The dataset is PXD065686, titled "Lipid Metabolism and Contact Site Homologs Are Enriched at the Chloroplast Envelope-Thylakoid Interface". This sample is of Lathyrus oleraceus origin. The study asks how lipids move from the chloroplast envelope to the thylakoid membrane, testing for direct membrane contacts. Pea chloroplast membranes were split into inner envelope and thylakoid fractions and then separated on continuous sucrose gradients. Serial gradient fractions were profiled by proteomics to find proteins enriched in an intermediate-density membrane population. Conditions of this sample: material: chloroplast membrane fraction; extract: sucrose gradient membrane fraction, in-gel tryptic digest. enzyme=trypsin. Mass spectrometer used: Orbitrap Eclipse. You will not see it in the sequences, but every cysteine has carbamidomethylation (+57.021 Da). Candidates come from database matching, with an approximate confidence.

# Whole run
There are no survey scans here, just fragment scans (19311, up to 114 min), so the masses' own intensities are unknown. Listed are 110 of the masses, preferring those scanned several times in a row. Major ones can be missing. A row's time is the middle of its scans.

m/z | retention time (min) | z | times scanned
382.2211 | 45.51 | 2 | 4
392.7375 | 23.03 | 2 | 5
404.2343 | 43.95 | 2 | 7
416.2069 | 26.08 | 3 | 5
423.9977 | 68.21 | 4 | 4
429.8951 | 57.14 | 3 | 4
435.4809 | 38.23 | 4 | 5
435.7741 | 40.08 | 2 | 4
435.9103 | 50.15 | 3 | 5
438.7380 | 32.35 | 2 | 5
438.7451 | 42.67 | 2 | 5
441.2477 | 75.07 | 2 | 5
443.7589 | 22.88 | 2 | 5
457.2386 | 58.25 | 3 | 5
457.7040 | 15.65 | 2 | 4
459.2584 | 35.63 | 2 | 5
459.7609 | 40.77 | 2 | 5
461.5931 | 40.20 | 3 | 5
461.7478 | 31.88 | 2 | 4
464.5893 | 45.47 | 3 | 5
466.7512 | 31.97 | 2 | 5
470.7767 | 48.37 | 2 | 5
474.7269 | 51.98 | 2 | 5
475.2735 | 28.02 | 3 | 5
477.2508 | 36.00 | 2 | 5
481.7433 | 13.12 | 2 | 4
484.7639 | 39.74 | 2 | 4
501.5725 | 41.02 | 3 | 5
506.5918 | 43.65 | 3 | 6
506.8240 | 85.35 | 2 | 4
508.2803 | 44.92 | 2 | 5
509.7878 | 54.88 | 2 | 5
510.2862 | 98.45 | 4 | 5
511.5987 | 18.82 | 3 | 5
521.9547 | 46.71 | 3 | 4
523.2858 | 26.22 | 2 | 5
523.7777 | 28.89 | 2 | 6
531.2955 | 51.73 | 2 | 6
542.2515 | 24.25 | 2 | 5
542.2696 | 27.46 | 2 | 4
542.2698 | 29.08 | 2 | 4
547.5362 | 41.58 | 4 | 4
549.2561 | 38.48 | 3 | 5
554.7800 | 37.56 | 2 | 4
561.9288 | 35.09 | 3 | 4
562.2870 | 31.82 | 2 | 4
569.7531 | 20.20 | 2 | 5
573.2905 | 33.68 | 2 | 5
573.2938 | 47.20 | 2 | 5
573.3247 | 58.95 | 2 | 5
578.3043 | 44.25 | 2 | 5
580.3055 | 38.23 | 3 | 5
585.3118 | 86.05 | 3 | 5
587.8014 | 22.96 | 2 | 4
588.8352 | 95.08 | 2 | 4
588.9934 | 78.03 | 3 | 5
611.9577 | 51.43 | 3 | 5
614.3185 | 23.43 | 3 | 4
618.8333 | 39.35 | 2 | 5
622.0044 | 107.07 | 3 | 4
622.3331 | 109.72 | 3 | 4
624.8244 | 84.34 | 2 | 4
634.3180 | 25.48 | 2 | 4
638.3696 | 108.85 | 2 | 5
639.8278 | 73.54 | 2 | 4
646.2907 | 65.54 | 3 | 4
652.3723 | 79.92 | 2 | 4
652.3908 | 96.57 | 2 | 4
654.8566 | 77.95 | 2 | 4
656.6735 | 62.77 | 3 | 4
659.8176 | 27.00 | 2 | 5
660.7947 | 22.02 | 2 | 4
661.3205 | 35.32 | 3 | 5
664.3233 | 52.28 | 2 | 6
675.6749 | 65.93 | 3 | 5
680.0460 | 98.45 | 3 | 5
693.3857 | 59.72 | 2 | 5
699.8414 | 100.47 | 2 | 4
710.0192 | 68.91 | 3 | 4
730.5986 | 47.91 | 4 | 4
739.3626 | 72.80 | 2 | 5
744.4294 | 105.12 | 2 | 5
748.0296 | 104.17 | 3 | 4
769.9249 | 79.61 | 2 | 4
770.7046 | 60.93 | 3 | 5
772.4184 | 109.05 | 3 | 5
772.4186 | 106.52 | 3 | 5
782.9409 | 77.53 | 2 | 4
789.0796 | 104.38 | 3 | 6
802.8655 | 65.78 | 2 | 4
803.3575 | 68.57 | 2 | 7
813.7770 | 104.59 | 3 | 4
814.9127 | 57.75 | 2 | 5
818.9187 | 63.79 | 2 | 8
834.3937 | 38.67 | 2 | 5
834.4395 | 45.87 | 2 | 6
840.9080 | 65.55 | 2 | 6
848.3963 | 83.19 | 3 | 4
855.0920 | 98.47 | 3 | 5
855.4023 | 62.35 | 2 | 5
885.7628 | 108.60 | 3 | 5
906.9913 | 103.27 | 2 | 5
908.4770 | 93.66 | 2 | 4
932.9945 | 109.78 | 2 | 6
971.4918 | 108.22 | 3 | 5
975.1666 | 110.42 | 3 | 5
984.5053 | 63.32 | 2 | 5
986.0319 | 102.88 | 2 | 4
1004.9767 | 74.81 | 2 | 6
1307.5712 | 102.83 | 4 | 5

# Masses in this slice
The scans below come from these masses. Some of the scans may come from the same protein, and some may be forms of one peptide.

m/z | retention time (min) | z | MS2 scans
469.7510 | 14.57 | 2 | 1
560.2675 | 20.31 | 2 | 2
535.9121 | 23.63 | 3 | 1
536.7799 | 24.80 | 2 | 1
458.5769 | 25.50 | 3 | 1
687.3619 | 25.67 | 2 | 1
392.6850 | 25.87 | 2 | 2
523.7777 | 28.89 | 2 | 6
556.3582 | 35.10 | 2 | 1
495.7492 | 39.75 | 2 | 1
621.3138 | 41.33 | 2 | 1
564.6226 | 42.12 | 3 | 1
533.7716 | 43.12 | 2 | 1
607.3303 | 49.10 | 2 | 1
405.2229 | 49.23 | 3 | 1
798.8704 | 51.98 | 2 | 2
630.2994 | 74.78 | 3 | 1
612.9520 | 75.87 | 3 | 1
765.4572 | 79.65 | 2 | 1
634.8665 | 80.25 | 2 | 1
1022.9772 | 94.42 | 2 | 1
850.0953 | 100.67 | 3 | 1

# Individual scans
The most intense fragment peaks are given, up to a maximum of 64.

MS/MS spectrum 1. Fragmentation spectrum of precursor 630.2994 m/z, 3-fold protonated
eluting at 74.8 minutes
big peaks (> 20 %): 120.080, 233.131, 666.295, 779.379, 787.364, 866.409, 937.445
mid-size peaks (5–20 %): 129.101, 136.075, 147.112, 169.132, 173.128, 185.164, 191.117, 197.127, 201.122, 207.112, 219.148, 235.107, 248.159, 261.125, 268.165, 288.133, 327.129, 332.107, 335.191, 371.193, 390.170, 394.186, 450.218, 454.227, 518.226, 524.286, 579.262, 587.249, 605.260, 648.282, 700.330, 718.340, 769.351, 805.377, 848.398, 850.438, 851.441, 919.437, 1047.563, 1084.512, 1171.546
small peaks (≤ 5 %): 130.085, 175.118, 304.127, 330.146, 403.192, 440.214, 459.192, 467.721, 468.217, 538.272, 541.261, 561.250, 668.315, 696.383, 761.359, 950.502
Fragment annotation:
* 147.11 = y1
* 248.16 = y2
* 335.19 = y3
* 450.22 = y4
* 579.26 = y5
* 666.30 = y6
* 779.38 = y7
* 866.41 = y8
* 937.45 = y9
* 1084.51 = y10
* 1171.55 = y11
* 261.13 = b2
* 390.17 = b3
* 518.23 = b4
* 605.26 = b5
* 718.34 = b6
* 805.38 = b7
* 129.10 = y1-18
* 130.09 = y1-17
* 561.25 = y5-18
* 648.28 = y6-18
* 761.36 = y7-18
* 848.40 = y8-18
* 919.44 = y9-18
* 197.13 = b2-64
* 454.23 = b4-64
* 541.26 = b5-64
* 587.25 = b5-18
* 700.33 = b6-18
* 787.36 = b7-18
* 233.13 = a2
* 173.13 = int(SL-28)
* 201.12 = int(SL)
* 207.11 = int(SF-28)
* 235.11 = int(SF)
* 332.11 = int(SED)
* 371.19 = int(IEQ)
* 120.08 = immonium F
Top hit: M[Oxidation]IEQSLSFASLSEDSTK
Certainty: 99%
Source protein: Tocopherol O-methyltransferase (KIW84_060660, A0A9D4W3I7)

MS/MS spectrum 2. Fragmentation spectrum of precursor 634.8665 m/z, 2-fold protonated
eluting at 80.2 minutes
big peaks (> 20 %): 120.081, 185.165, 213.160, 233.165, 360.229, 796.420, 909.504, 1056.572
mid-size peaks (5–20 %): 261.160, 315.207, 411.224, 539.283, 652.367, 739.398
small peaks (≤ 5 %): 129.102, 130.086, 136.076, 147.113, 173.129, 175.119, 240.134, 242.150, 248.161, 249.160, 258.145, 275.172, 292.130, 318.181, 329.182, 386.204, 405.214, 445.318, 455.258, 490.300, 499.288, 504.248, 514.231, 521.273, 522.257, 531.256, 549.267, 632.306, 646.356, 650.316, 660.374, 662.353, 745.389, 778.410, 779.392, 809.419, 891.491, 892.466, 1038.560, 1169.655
Fragment annotation:
* 147.11 = y1
* 248.16 = y2
* 411.22 = y3
* 539.28 = y4
* 652.37 = y5
* 739.40 = y6
* 796.42 = y7
* 909.50 = y8
* 455.26 = y8^2
* 1056.57 = y9
* 1169.66 = y10
* 213.16 = b2
* 360.23 = b3
* 129.10 = y1-18
* 130.09 = y1-17
* 521.27 = y4-18
* 522.26 = y4-17
* 778.41 = y7-18
* 779.39 = y7-17
* 891.49 = y8-18
* 1038.56 = y9-18
* 185.17 = a2
* 233.17 = int(LF-28)
* 240.13 = int(IGS-18)
* 242.15 = int(LQ)
* 258.15 = int(IGS)
* 261.16 = int(LF)
* 292.13 = int(QY)
* 318.18 = int(FIG)
* 329.18 = int(SLQ)
* 386.20 = int(GSLQ)
* 405.21 = int(LQY)
* 120.08 = immonium F
* 136.08 = immonium Y
Top hit: VLFIGSLQYTK
Certainty: 99%
Source protein: RCK N-terminal domain-containing protein (KIW84_063574, A0A9D4W978)

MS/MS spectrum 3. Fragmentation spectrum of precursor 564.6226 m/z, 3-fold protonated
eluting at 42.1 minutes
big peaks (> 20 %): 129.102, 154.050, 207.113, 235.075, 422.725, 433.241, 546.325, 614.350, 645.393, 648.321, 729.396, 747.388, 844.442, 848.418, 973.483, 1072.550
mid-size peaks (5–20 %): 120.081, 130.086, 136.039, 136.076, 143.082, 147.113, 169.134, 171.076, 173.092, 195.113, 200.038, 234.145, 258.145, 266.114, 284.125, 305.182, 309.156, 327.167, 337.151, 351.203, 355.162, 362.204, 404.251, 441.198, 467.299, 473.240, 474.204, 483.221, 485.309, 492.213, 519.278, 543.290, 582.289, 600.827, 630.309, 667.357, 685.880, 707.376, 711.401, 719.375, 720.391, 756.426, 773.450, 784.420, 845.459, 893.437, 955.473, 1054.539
Fragment annotation:
* 147.11 = y1
* 234.15 = y2
* 305.18 = y3
* 404.25 = y4
* 519.28 = y5
* 648.32 = y6
* 747.39 = y7
* 844.44 = y8
* 422.73 = y8^2
* 973.48 = y9
* 1072.55 = y10
* 600.83 = y11^2
* 685.88 = y13^2
* 729.40 = y14^2
* 235.08 = b2
* 492.21 = b5
* 719.38 = b7
* 848.42 = b8
* 473.24 = b9^2
* 129.10 = y1-18
* 130.09 = y1-17
* 630.31 = y6-18
* 955.47 = y9-18
* 1054.54 = y10-18
* 720.39 = y14-18^2
* 171.08 = b2-64
* 474.20 = b5-18
* 784.42 = b8-64
* 543.29 = parent-64^3
* 258.15 = int(SGL)
* 441.20 = int(PVED)
Top hit: SM[Oxidation]SGLKVEPVEDVASK
Certainty: 99%
Source protein: RCK N-terminal domain-containing protein (KIW84_063574, A0A9D4W978)

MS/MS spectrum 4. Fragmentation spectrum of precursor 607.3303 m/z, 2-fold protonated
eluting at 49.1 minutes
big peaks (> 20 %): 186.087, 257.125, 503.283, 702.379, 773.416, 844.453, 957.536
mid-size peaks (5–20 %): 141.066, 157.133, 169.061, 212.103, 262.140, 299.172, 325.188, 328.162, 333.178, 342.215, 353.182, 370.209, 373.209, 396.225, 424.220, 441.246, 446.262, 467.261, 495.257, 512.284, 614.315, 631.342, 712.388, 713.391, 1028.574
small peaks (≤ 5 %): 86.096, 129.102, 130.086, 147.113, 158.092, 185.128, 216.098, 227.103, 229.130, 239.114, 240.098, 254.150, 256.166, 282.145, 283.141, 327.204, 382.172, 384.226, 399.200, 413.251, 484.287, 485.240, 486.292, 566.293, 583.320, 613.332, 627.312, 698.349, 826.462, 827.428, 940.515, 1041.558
Fragment annotation:
* 147.11 = y1
* 262.14 = y2
* 333.18 = y3
* 446.26 = y4
* 503.28 = y5
* 631.34 = y6
* 702.38 = y7
* 773.42 = y8
* 844.45 = y9
* 957.54 = y10
* 1028.57 = y11
* 186.09 = b2
* 257.13 = b3
* 370.21 = b4
* 441.25 = b5
* 512.28 = b6
* 583.32 = b7
* 129.10 = y1-18
* 130.09 = y1-17
* 613.33 = y6-18
* 614.32 = y6-17
* 827.43 = y9-17
* 940.52 = y10-17
* 169.06 = b2-17
* 239.11 = b3-18
* 240.10 = b3-17
* 353.18 = b4-17
* 424.22 = b5-17
* 495.26 = b6-17
* 566.29 = b7-17
* 158.09 = a2
* 229.13 = a3
* 342.22 = a4
* 413.25 = a5
* 484.29 = a6
* 157.13 = int(AL-28)
* 185.13 = int(AL)
* 256.17 = int(ALA)
* 299.17 = int(NAL)
* 327.20 = int(ALAA)
* 328.16 = int(AAQG)
* 86.10 = immonium L/I
Top hit: ANALAAAQGLADK
Certainty: 98%
Source protein: Tocopherol O-methyltransferase (KIW84_060660, A0A9D4W3I7)

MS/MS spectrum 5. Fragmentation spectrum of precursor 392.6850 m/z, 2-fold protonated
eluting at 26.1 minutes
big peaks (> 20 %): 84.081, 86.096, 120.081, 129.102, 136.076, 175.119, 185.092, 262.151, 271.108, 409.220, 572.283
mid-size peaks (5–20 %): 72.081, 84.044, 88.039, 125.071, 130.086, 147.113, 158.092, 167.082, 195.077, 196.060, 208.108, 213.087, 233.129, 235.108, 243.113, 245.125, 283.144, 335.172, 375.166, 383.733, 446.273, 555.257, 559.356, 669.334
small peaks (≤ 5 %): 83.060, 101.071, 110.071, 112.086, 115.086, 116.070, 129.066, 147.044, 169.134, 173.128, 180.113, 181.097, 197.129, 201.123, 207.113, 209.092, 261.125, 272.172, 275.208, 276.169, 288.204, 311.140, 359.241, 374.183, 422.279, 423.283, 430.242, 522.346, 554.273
Fragment annotation: -
Top hit: not identified

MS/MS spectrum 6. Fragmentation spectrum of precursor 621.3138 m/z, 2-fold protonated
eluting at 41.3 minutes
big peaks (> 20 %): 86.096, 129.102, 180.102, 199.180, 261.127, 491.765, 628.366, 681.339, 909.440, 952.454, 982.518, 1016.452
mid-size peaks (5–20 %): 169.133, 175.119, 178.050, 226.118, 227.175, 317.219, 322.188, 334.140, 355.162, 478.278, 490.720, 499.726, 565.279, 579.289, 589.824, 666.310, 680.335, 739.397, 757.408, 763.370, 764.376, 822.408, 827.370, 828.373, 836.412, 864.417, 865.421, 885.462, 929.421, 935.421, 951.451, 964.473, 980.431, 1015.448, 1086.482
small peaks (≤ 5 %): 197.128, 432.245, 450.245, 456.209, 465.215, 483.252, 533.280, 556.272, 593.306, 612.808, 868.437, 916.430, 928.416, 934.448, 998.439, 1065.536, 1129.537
Fragment annotation:
* 175.12 = y1
* 322.19 = y2
* 450.25 = y3
* 579.29 = y4
* 680.34 = y5
* 827.37 = y6
* 928.42 = y7
* 1015.45 = y8
* 227.18 = b2
* 763.37 = y6-64
* 864.42 = y7-64
* 951.45 = y8-64
* 199.18 = a2
* 86.10 = immonium L/I
Top hit: LLSTM[Oxidation]TEQFR
Certainty: 99%
Source protein: RCK N-terminal domain-containing protein (KIW84_063574, A0A9D4W978)

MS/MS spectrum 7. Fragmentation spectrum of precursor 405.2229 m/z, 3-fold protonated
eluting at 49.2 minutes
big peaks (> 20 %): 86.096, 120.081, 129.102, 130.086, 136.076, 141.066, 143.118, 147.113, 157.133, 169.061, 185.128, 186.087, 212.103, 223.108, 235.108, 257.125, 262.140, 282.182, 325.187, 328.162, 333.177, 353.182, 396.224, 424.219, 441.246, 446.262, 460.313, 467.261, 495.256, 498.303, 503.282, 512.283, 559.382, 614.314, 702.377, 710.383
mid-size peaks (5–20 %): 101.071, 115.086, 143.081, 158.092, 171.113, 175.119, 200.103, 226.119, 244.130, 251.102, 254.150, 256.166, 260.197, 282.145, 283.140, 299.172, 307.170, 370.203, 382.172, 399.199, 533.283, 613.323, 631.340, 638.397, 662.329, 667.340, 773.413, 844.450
Same neutral mass as scan 4, in a different charge state and at about the same time. Shared peaks include scan 4's y2, y3, y4, y5, y6, y7, y8 and y9.
Fragment annotation:
* 147.11 = y1
* 262.14 = y2
* 333.18 = y3
* 446.26 = y4
* 503.28 = y5
* 631.34 = y6
* 702.38 = y7
* 773.41 = y8
* 844.45 = y9
* 186.09 = b2
* 257.13 = b3
* 441.25 = b5
* 512.28 = b6
* 129.10 = y1-18
* 130.09 = y1-17
* 244.13 = y2-18
* 614.31 = y6-17
* 307.17 = y6-18^2
* 169.06 = b2-17
* 353.18 = b4-17
* 424.22 = b5-17
* 495.26 = b6-17
* 158.09 = a2
* 115.09 = int(AA-28)
* 143.08 = int(AA)
* 143.12 = int(GL-28)
* 157.13 = int(AL-28)
* 171.11 = int(GL)
* 185.13 = int(AL)
* 200.10 = int(AQ)
* 256.17 = int(ALA)
* 299.17 = int(NAL)
* 328.16 = int(AAQG)
* 86.10 = immonium L/I
* 101.07 = immonium Q
Top hit: ANALAAAQGLADK
Certainty: 99%
Source protein: Tocopherol O-methyltransferase (KIW84_060660, A0A9D4W3I7)

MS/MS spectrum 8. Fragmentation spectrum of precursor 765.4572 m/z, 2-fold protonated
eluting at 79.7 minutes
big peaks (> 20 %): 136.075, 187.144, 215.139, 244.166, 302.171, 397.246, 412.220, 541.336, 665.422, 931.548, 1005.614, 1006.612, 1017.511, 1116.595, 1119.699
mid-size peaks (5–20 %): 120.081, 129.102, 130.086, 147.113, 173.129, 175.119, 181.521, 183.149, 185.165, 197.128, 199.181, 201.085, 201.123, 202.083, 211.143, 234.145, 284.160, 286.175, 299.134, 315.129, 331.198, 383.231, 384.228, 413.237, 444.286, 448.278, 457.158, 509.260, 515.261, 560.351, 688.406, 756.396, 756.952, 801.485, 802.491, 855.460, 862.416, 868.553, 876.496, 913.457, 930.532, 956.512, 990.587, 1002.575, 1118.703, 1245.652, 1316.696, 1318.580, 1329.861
Fragment annotation:
* 147.11 = y1
* 244.17 = y2
* 331.20 = y3
* 444.29 = y4
* 541.34 = y5
* 868.55 = y8
* 1005.61 = y9
* 1118.70 = y10
* 202.08 = b2
* 299.13 = b3
* 412.22 = b4
* 876.50 = b8
* 129.10 = y1-18
* 130.09 = y1-17
* 384.23 = a4
* 756.95 = parent-17^2
Top hit: SNPIIHTLLPLSPK
Certainty: 99%
Source protein: ATP synthase gamma chain, chloroplastic (ATPC, P28552)

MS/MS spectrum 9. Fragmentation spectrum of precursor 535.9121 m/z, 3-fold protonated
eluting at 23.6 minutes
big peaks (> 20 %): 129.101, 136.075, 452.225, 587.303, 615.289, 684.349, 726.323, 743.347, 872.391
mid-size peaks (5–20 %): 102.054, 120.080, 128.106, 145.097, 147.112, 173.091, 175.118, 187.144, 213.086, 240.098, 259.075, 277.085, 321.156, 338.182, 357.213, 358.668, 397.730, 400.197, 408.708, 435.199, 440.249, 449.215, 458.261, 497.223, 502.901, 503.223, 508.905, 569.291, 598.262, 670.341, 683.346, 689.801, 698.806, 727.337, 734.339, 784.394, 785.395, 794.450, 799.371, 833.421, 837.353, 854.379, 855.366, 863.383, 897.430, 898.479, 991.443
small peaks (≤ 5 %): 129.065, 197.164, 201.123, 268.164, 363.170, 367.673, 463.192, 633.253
Fragment annotation:
* 175.12 = y1
* 338.18 = y2
* 452.23 = y3
* 615.29 = y4
* 743.35 = y5
* 872.39 = y6
* 357.21 = b3
* 458.26 = b4
* 587.30 = b5
* 734.34 = b6
* 367.67 = b6^2
* 863.38 = b7
* 991.44 = b8
* 321.16 = y2-17
* 435.20 = y3-17
* 598.26 = y4-17
* 726.32 = y5-17
* 854.38 = y6-18
* 855.37 = y6-17
* 440.25 = b4-18
* 569.29 = b5-18
* 670.34 = b6-64
* 358.67 = b6-18^2
* 259.08 = int(EM[Oxidation]-18)
* 277.09 = int(EM[Oxidation])
* 102.05 = immonium E
* 136.08 = immonium Y
Top hit: KLDTEM[Oxidation]EQYNYR
Certainty: 99%
Source protein: Tetrapyrrole-binding protein (KIW84_075813, A0A9D4ZYK1)

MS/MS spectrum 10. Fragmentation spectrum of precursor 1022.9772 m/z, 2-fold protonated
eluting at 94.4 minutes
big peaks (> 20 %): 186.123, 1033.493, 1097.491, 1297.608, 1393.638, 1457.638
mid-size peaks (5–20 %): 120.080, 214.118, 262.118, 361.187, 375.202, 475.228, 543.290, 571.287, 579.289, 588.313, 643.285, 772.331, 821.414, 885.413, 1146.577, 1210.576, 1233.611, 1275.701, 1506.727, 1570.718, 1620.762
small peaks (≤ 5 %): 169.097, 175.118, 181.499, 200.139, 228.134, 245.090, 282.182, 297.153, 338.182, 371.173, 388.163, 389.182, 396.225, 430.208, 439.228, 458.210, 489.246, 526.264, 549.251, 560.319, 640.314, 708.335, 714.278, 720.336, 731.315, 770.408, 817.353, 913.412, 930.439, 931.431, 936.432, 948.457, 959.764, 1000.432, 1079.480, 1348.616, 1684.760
Fragment annotation:
* 175.12 = y1
* 338.18 = y2
* 439.23 = y3
* 643.29 = y5
* 772.33 = y6
* 885.41 = y7
* 1000.43 = y8
* 1097.49 = y9
* 549.25 = y9^2
* 1210.58 = y10
* 1297.61 = y11
* 1457.64 = y12
* 1570.72 = y13
* 1684.76 = y14
* 214.12 = b2
* 361.19 = b3
* 475.23 = b4
* 588.31 = b5
* 948.46 = b8
* 579.29 = y5-64
* 708.34 = y6-64
* 821.41 = y7-64
* 1033.49 = y9-64
* 1079.48 = y9-18
* 1146.58 = y10-64
* 1233.61 = y11-64
* 1393.64 = y12-64
* 1506.73 = y13-64
* 1620.76 = y14-64
* 571.29 = b5-17
* 731.32 = b6-17
* 930.44 = b8-18
* 931.43 = b8-17
* 186.12 = a2
* 560.32 = a5
* 200.14 = int(NL-28)
* 228.13 = int(NL)
* 262.12 = int(FN)
* 375.20 = int(FNL)
* 388.16 = int(NLC)
* 458.21 = int(CSLP)
* 120.08 = immonium F
Top hit: NVFNLCSLPDLEGM[Oxidation]TYR
Certainty: 99%
Source protein: RCK N-terminal domain-containing protein (KIW84_063574, A0A9D4W978)

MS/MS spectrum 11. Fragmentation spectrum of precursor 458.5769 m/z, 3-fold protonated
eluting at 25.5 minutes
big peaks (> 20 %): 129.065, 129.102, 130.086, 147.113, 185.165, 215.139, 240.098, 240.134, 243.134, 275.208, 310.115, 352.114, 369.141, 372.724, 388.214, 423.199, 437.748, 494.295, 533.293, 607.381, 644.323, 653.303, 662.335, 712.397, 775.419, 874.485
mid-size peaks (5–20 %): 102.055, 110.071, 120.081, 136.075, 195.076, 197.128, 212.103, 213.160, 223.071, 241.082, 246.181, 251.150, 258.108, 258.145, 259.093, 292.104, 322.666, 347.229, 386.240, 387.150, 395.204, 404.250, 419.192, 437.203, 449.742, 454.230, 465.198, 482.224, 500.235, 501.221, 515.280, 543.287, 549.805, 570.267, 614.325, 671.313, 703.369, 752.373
Fragment annotation:
* 147.11 = y1
* 275.21 = y2
* 404.25 = y3
* 533.29 = y4
* 662.34 = y5
* 775.42 = y6
* 388.21 = y6^2
* 874.49 = y7
* 437.75 = y7^2
* 494.30 = y8^2
* 258.11 = b2
* 387.15 = b3
* 500.24 = b4
* 129.10 = y1-18
* 130.09 = y1-17
* 386.24 = y3-18
* 515.28 = y4-18
* 258.15 = y4-18^2
* 644.32 = y5-18
* 322.67 = y5-18^2
* 549.81 = y9-18^2
* 614.33 = y10-17^2
* 240.10 = b2-18
* 241.08 = b2-17
* 369.14 = b3-18
* 482.22 = b4-18
* 102.06 = a1
* 185.17 = int(IV-28)
* 213.16 = int(IV)
* 215.14 = int(EI-28)
* 243.13 = int(EI)
* 259.09 = int(EE)
* 501.22 = int(LEEE)
Top hit: EQEIVLEEEKK
Certainty: 99%
Source protein: Tocopherol O-methyltransferase (KIW84_060660, A0A9D4W3I7)
Probably co-isolated: GDHLFTVK (2+, m/z 458.75): y2 246.18, b3 310.12, y3 347.23, b4 423.20, b5 570.27, y5 607.38, b6 671.31

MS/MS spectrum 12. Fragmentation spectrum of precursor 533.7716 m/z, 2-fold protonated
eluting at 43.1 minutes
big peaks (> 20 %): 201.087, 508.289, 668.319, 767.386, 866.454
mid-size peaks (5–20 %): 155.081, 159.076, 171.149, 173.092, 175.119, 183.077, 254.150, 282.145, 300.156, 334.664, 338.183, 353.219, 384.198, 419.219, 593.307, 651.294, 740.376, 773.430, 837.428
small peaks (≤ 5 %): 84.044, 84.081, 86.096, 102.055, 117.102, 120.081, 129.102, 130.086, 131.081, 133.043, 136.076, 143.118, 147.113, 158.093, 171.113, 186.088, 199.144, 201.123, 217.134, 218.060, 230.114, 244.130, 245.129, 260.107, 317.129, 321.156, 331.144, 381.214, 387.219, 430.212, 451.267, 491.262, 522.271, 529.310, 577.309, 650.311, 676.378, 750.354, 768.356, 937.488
Fragment annotation:
* 175.12 = y1
* 338.18 = y2
* 451.27 = y3
* 508.29 = y4
* 668.32 = y5
* 334.66 = y5^2
* 767.39 = y6
* 384.20 = y6^2
* 866.45 = y7
* 937.49 = y8
* 201.09 = b2
* 300.16 = b3
* 158.09 = y1-17
* 321.16 = y2-17
* 491.26 = y4-17
* 651.29 = y5-17
* 750.35 = y6-17
* 183.08 = b2-18
* 282.15 = b3-18
* 381.21 = b4-18
* 102.06 = a1
* 173.09 = a2
* 143.12 = int(AV-28)
* 171.11 = int(AV)
* 171.15 = int(VV-28)
* 199.14 = int(VV)
* 218.06 = int(CG)
* 260.11 = int(VC)
* 317.13 = int(VCG)
* 331.14 = int(CGL)
* 430.21 = int(AVVC)
* 84.04 = immonium E-18
* 86.10 = immonium L/I
* 133.04 = immonium C(cam)
* 136.08 = immonium Y
Top hit: EAVVCGLYR
Certainty: 99%
Source protein: RCK N-terminal domain-containing protein (KIW84_063574, A0A9D4W978)

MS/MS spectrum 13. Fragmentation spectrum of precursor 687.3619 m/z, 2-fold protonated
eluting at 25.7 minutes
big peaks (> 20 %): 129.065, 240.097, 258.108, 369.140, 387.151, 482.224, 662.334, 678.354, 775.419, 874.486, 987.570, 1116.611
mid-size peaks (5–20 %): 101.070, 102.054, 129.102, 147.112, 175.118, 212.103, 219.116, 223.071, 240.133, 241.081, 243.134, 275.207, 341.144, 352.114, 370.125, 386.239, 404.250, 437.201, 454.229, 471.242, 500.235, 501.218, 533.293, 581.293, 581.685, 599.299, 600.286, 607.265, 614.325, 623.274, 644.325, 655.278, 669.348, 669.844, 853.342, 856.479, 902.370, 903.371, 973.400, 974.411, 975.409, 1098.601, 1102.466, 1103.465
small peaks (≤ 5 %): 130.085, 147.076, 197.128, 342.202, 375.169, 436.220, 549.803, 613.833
Same neutral mass as scan 11, in a different charge state and at about the same time. Shared peaks include that scan's b4, y1, y2, y3, y4, y5, y6 and y7.
Fragment annotation:
* 147.11 = y1
* 275.21 = y2
* 404.25 = y3
* 533.29 = y4
* 662.33 = y5
* 775.42 = y6
* 874.49 = y7
* 987.57 = y8
* 1116.61 = y9
* 258.11 = b2
* 387.15 = b3
* 500.24 = b4
* 599.30 = b5
* 129.10 = y1-18
* 130.09 = y1-17
* 386.24 = y3-18
* 644.33 = y5-18
* 856.48 = y7-18
* 1098.60 = y9-18
* 549.80 = y9-18^2
* 613.83 = y10-18^2
* 614.33 = y10-17^2
* 240.10 = b2-18
* 241.08 = b2-17
* 369.14 = b3-18
* 370.13 = b3-17
* 482.22 = b4-18
* 581.29 = b5-18
* 102.05 = a1
* 678.35 = parent-18^2
* 243.13 = int(EI)
* 342.20 = int(EIV)
* 471.24 = int(VLEE)
* 501.22 = int(LEEE)
* 101.07 = immonium Q
Top hit: EQEIVLEEEKK
Certainty: 99%
Source protein: Tocopherol O-methyltransferase (KIW84_060660, A0A9D4W3I7)

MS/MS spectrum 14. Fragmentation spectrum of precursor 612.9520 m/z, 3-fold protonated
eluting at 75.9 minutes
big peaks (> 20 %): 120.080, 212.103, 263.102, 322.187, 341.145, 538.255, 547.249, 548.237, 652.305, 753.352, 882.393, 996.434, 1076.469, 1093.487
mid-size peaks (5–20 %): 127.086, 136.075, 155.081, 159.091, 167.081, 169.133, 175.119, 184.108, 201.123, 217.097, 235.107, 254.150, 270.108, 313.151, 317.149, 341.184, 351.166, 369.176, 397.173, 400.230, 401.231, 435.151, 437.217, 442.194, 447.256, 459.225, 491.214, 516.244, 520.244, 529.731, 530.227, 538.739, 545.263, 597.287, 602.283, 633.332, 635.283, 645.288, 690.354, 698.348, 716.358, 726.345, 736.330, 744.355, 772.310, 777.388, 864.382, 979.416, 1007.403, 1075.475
Fragment annotation:
* 175.12 = y1
* 322.19 = y2
* 437.22 = y3
* 652.31 = y5
* 753.35 = y6
* 882.39 = y7
* 996.43 = y8
* 1093.49 = y9
* 547.25 = y9^2
* 263.10 = b2
* 491.21 = b4
* 548.24 = b5
* 645.29 = b6
* 744.36 = b7
* 635.28 = y5-17
* 736.33 = y6-17
* 864.38 = y7-18
* 979.42 = y8-17
* 1075.48 = y9-18
* 1076.47 = y9-17
* 538.74 = y9-17^2
* 530.23 = b5-18
* 726.35 = b7-18
* 235.11 = a2
* 520.24 = a5
* 716.36 = a7
* 127.09 = int(GP-28)
* 155.08 = int(GP)
* 184.11 = int(PN-28)
* 212.10 = int(PN)
* 254.15 = int(GPV)
* 270.11 = int(DGP)
* 341.15 = int(PNE)
* 369.18 = int(DGPV)
* 442.19 = int(PNET)
* 120.08 = immonium F
Top hit: FDLDGPVPNETNTDFR
Certainty: 99%
Source protein: Uncharacterized protein (KIW84_062084, A0A9D5A360)

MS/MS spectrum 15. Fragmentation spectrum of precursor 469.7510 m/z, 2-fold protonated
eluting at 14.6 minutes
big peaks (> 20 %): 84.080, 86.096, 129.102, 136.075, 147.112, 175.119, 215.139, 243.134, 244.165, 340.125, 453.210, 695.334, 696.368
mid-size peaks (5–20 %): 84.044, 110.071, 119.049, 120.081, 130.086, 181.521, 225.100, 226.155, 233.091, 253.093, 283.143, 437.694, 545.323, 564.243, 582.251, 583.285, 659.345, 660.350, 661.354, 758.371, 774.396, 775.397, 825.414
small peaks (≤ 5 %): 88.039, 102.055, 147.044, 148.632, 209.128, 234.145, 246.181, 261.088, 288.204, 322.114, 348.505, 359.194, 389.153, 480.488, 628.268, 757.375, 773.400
Fragment annotation:
* 147.11 = y1
* 244.17 = y2
* 359.19 = y3
* 583.29 = y5
* 696.37 = y6
* 825.41 = y7
* 243.13 = b2
* 695.33 = b6
* 129.10 = y1-18
* 130.09 = y1-17
* 226.16 = y2-18
* 283.14 = y5-18^2
* 215.14 = a2
* 225.10 = int(SH)
* 253.09 = int(HD)
* 322.11 = int(SHD-18)
* 340.13 = int(SHD)
* 453.21 = int(ISHD)
* 84.04 = immonium E-18
* 84.08 = immonium K-17
* 86.10 = immonium L/I
* 88.04 = immonium D
* 102.06 = immonium E
* 110.07 = immonium H
Top hit: IEISHDPK
Certainty: 99%
Source protein: Ornithine carbamoyltransferase, chloroplastic (ARGF, Q43814)

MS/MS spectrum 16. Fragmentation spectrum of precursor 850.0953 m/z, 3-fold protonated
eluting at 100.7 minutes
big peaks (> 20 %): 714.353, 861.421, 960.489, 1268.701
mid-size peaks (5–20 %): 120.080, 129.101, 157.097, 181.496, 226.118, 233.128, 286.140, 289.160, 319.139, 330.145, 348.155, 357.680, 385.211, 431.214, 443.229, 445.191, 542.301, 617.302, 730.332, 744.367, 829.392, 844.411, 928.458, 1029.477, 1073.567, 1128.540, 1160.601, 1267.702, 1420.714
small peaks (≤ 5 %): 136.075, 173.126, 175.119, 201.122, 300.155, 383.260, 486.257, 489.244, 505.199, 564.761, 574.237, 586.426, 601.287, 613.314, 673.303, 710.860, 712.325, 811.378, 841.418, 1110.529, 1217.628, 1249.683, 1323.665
Fragment annotation:
* 175.12 = y1
* 289.16 = y2
* 489.24 = y4
* 617.30 = y5
* 714.35 = y6
* 357.68 = y6^2
* 861.42 = y7
* 431.21 = y7^2
* 960.49 = y8
* 1073.57 = y9
* 1160.60 = y10
* 1323.67 = y11
* 1420.71 = y12
* 710.86 = y12^2
* 157.10 = b2
* 286.14 = b3
* 385.21 = b4
* 486.26 = b5
* 601.29 = b6
* 730.33 = b7
* 829.39 = b8
* 928.46 = b9
* 1128.54 = b11
* 712.33 = b7-18
* 811.38 = b8-18
* 1110.53 = b11-18
* 129.10 = a2
* 844.41 = parent-17^3
* 173.13 = int(VT-28)
* 201.12 = int(VT)
* 226.12 = int(PQ)
* 300.16 = int(VEA)
* 330.15 = int(PYS-18)
* 348.16 = int(PYS)
* 445.19 = int(EVTD)
* 120.08 = immonium F
* 136.08 = immonium Y
Top hit: GVEVTDEVVEAPYSIVFPQAENR
Certainty: 90%
Source protein: Ornithine carbamoyltransferase, chloroplastic (ARGF, Q43814)

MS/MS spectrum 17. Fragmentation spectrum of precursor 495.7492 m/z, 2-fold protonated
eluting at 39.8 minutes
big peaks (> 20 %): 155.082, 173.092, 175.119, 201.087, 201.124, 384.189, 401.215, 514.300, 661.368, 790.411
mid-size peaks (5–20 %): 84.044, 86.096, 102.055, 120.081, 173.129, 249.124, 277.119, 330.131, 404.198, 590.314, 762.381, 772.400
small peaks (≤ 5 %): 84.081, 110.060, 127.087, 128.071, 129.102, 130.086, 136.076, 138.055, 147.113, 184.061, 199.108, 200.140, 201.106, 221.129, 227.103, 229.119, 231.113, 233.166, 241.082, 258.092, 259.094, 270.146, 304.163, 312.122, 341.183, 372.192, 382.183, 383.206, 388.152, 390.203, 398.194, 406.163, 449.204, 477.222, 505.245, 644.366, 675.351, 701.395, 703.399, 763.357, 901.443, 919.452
Fragment annotation:
* 175.12 = y1
* 304.16 = y2
* 401.22 = y3
* 514.30 = y4
* 661.37 = y5
* 790.41 = y6
* 919.45 = y7
* 201.09 = b2
* 330.13 = b3
* 383.21 = y3-18
* 384.19 = y3-17
* 772.40 = y6-18
* 901.44 = y7-18
* 312.12 = b3-18
* 173.09 = a2
* 199.11 = int(PE-28)
* 227.10 = int(PE)
* 241.08 = int(EE-18)
* 249.12 = int(EF-28)
* 259.09 = int(EE)
* 277.12 = int(EF)
* 372.19 = int(EFL-18)
* 388.15 = int(EEF-18)
* 390.20 = int(EFL)
* 406.16 = int(EEF)
* 84.04 = immonium E-18
* 86.10 = immonium L/I
* 102.06 = immonium E
* 120.08 = immonium F
Top hit: AEEFLPER
Certainty: 99%
Source protein: Uncharacterized protein (KIW84_062084, A0A9D5A360)

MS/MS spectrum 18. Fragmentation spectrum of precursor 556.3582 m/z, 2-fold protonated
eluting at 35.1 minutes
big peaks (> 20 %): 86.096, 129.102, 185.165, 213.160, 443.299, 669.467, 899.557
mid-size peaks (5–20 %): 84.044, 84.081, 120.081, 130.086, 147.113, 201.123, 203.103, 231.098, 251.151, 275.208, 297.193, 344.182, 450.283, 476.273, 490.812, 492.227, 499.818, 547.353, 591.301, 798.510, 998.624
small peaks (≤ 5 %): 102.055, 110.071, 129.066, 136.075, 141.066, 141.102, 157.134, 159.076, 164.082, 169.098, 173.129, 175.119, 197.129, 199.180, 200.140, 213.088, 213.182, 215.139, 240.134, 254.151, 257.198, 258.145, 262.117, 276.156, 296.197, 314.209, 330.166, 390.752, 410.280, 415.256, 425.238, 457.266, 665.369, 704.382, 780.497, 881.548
Fragment annotation:
* 147.11 = y1
* 275.21 = y2
* 443.30 = y4
* 669.47 = y6
* 798.51 = y7
* 899.56 = y8
* 450.28 = y8^2
* 998.62 = y9
* 499.82 = y9^2
* 213.16 = b2
* 314.21 = b3
* 129.10 = y1-18
* 130.09 = y1-17
* 257.20 = y2-18
* 780.50 = y7-18
* 390.75 = y7-18^2
* 881.55 = y8-18
* 490.81 = y9-18^2
* 296.20 = b3-18
* 425.24 = b4-18
* 185.17 = a2
* 547.35 = parent-18^2
* 141.10 = int(PA-28)
* 169.10 = int(PA)
* 173.13 = int(VT-28)
* 200.14 = int(AK)
* 201.12 = int(VT)
* 203.10 = int(TE-28)
* 213.09 = int(TE-18)
* 231.10 = int(TE)
* 297.19 = int(PAK)
* 330.17 = int(VTE)
* 344.18 = int(TEI)
* 410.28 = int(LPAK)
* 457.27 = int(TEIL)
* 84.04 = immonium E-18
* 84.08 = immonium K-17
* 86.10 = immonium L/I
* 102.06 = immonium E
Top hit: IVTEILPAKK
Certainty: 99%
Source protein: peptide-methionine (S)-S-oxide reductase (KIW84_020300, A0A9D4Y6R3)

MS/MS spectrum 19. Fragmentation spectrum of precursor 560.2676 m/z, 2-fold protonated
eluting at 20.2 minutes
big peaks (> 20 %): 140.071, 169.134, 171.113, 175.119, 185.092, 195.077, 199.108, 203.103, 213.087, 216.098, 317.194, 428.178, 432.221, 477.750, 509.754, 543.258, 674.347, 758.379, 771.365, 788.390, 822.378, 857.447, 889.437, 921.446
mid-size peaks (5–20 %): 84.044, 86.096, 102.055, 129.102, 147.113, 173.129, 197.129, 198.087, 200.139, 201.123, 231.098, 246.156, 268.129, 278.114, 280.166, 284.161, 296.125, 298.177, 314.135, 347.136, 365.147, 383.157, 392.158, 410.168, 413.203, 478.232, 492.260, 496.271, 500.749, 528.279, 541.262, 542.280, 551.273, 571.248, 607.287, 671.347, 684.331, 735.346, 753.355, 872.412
Fragment annotation:
* 175.12 = y1
* 246.16 = y2
* 317.19 = y3
* 432.22 = y4
* 674.35 = y6
* 788.39 = y7
* 889.44 = y8
* 231.10 = b2
* 543.26 = y5-18
* 771.37 = y7-17
* 872.41 = y8-17
* 213.09 = b2-18
* 314.14 = b3-18
* 428.18 = b4-18
* 541.26 = b5-18
* 102.06 = a1
* 203.10 = a2
* 198.09 = int(TN-18)
* 216.10 = int(TN)
* 84.04 = immonium E-18
* 86.10 = immonium L/I
Top hit: ETTNLEDAAR
Certainty: 99%
Source protein: CBS domain-containing protein cbsx1 (KIW84_024927, A0A9D4YI27)

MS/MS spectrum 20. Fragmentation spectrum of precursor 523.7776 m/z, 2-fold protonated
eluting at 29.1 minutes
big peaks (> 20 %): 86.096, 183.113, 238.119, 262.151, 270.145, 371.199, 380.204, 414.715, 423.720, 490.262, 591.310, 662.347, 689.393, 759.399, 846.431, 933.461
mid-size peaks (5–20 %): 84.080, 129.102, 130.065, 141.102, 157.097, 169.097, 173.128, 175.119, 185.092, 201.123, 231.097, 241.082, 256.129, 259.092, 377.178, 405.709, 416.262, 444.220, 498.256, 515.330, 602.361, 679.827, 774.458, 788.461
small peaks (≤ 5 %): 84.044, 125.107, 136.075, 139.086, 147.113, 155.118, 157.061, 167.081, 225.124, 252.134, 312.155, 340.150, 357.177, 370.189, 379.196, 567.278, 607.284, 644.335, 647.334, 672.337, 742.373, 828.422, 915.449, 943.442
Fragment annotation:
* 175.12 = y1
* 416.26 = y3
* 515.33 = y4
* 602.36 = y5
* 689.39 = y6
* 788.46 = y7
* 259.09 = b2
* 241.08 = b2-18
* 340.15 = b3-18
* 231.10 = a2
* 84.04 = immonium E-18
* 86.10 = immonium L/I
Top hit: EEVSSVQLR
Certainty: 99%
Source protein: Uncharacterized protein (KIW84_062084, A0A9D5A360)

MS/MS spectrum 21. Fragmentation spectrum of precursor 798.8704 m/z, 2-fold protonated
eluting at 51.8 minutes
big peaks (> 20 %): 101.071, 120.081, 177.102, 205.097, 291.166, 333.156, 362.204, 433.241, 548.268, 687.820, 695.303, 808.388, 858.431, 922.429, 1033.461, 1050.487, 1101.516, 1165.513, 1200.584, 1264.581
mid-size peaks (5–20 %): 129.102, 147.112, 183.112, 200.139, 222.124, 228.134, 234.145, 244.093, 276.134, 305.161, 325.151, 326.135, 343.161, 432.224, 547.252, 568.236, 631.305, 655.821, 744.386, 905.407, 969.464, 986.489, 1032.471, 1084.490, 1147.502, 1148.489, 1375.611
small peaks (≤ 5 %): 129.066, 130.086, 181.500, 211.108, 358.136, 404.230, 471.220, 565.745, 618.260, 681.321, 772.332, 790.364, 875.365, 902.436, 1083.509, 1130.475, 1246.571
Fragment annotation:
* 147.11 = y1
* 234.15 = y2
* 291.17 = y3
* 362.20 = y4
* 433.24 = y5
* 548.27 = y6
* 695.30 = y7
* 808.39 = y8
* 922.43 = y9
* 1050.49 = y10
* 1165.51 = y11
* 1264.58 = y12
* 205.10 = b2
* 333.16 = b3
* 432.22 = b4
* 547.25 = b5
* 902.44 = b8
* 129.10 = y1-18
* 130.09 = y1-17
* 631.31 = y7-64
* 744.39 = y8-64
* 858.43 = y9-64
* 905.41 = y9-17
* 986.49 = y10-64
* 1032.47 = y10-18
* 1033.46 = y10-17
* 1101.52 = y11-64
* 1147.50 = y11-18
* 1148.49 = y11-17
* 1200.58 = y12-64
* 1246.57 = y12-18
* 1375.61 = y13-17
* 687.82 = y13-18^2
* 772.33 = b7-17
* 177.10 = a2
* 305.16 = a3
* 404.23 = a4
* 790.36 = parent-17^2
* 129.07 = int(AG)
* 200.14 = int(QV-28)
* 228.13 = int(QV)
* 244.09 = int(DQ)
* 276.13 = int(FQ)
* 343.16 = int(QVD)
* 358.14 = int(DQN)
* 471.22 = int(QVDQ)
* 101.07 = immonium Q
* 120.08 = immonium F
Top hit: GFQVDQNLM[Oxidation]DAAGSK
Certainty: 99%
Source protein: Ornithine carbamoyltransferase, chloroplastic (ARGF, Q43814)

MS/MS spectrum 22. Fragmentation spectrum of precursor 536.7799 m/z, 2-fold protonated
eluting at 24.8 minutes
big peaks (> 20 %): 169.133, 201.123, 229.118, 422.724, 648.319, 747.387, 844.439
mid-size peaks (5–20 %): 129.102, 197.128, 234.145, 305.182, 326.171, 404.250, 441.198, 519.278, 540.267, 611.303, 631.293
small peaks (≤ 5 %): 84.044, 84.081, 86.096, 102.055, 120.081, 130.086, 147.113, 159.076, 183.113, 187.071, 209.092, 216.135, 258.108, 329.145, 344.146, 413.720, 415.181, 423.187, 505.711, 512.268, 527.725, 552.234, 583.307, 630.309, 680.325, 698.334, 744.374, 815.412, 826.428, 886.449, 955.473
Against scan 3, this peptide measures about 619.30 Da lighter. The peaks in common include that scan's y2, y3, y4, y5, y6, y7, y8 and y8^2. Moved by the same mass: scan 3's b8 to 229.12 (b2 here).
Fragment annotation:
* 147.11 = y1
* 234.15 = y2
* 305.18 = y3
* 404.25 = y4
* 519.28 = y5
* 648.32 = y6
* 747.39 = y7
* 844.44 = y8
* 422.72 = y8^2
* 229.12 = b2
* 326.17 = b3
* 129.10 = y1-18
* 130.09 = y1-17
* 216.14 = y2-18
* 630.31 = y6-18
* 631.29 = y6-17
* 826.43 = y8-18
* 413.72 = y8-18^2
* 955.47 = y9-18
* 201.12 = a2
* 159.08 = int(AS)
* 169.13 = int(PV-28)
* 197.13 = int(PV)
* 344.15 = int(VED)
* 415.18 = int(EDVA)
* 441.20 = int(PVED)
* 540.27 = int(PVEDV)
* 611.30 = int(PVEDVA)
* 84.04 = immonium E-18
* 84.08 = immonium K-17
* 102.06 = immonium E
Top hit: VEPVEDVASK
Certainty: 99%
Source protein: RCK N-terminal domain-containing protein (KIW84_063574, A0A9D4W978)
Probably co-isolated: DAAALPEEEK (2+, m/z 536.76): b2 187.07, b3 258.11, b4 329.15, y6 744.37, y7 815.41, y8 886.45

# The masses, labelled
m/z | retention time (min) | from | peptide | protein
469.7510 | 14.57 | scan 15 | IEISHDPK | ARGF
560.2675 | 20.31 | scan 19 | ETTNLEDAAR | CBS domain-containing protein cbsx1 (A0A9D4YI27)
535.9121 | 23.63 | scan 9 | KLDTEM[Oxidation]EQYNYR | Tetrapyrrole-binding protein (A0A9D4ZYK1)
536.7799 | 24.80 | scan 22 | VEPVEDVASK | RCK N-terminal domain-containing protein (A0A9D4W978)
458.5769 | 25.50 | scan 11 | EQEIVLEEEKK | Tocopherol O-methyltransferase (A0A9D4W3I7)
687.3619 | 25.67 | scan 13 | EQEIVLEEEKK | Tocopherol O-methyltransferase (A0A9D4W3I7)
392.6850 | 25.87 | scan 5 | no label | -
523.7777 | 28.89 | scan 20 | EEVSSVQLR | Uncharacterized protein (A0A9D5A360)
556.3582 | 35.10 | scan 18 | IVTEILPAKK | peptide-methionine (S)-S-oxide reductase (A0A9D4Y6R3)
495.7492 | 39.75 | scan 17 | AEEFLPER | Uncharacterized protein (A0A9D5A360)
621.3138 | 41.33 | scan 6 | LLSTM[Oxidation]TEQFR | RCK N-terminal domain-containing protein (A0A9D4W978)
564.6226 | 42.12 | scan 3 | SM[Oxidation]SGLKVEPVEDVASK | RCK N-terminal domain-containing protein (A0A9D4W978)
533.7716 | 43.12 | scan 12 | EAVVCGLYR | RCK N-terminal domain-containing protein (A0A9D4W978)
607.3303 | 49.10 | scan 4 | ANALAAAQGLADK | Tocopherol O-methyltransferase (A0A9D4W3I7)
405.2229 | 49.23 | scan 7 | ANALAAAQGLADK | Tocopherol O-methyltransferase (A0A9D4W3I7)
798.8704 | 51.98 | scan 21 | GFQVDQNLM[Oxidation]DAAGSK | ARGF
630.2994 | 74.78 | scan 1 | M[Oxidation]IEQSLSFASLSEDSTK | Tocopherol O-methyltransferase (A0A9D4W3I7)
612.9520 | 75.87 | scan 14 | FDLDGPVPNETNTDFR | Uncharacterized protein (A0A9D5A360)
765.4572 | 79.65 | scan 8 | SNPIIHTLLPLSPK | ATPC
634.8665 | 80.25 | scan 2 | VLFIGSLQYTK | RCK N-terminal domain-containing protein (A0A9D4W978)
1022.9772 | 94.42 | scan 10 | NVFNLCSLPDLEGM[Oxidation]TYR | RCK N-terminal domain-containing protein (A0A9D4W978)
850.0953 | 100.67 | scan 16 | GVEVTDEVVEAPYSIVFPQAENR | ARGF

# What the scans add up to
- Scans 1, 4, 7, 11 and 13: 3 peptides of Tocopherol O-methyltransferase (KIW84_060660, A0A9D4W3I7). These scans cover residues 56-66, 114-130 and 170-182 of its 354 residues.
- Scans 2, 3, 6, 10, 12 and 22: 6 peptides of RCK N-terminal domain-containing protein (KIW84_063574, A0A9D4W978). These scans cover residues 263-272, 428-443, 467-483, 491-499 and 519-529 of its 850 residues.
- Scans 14, 17 and 20: 3 peptides of Uncharacterized protein (KIW84_062084, A0A9D5A360). These scans cover residues 61-69 and 184-207 of its 272 residues.
- Scans 15, 16 and 21: 3 peptides of Ornithine carbamoyltransferase, chloroplastic (ARGF, Q43814). These scans cover residues 274-281, 313-327 and 339-361 of its 375 residues.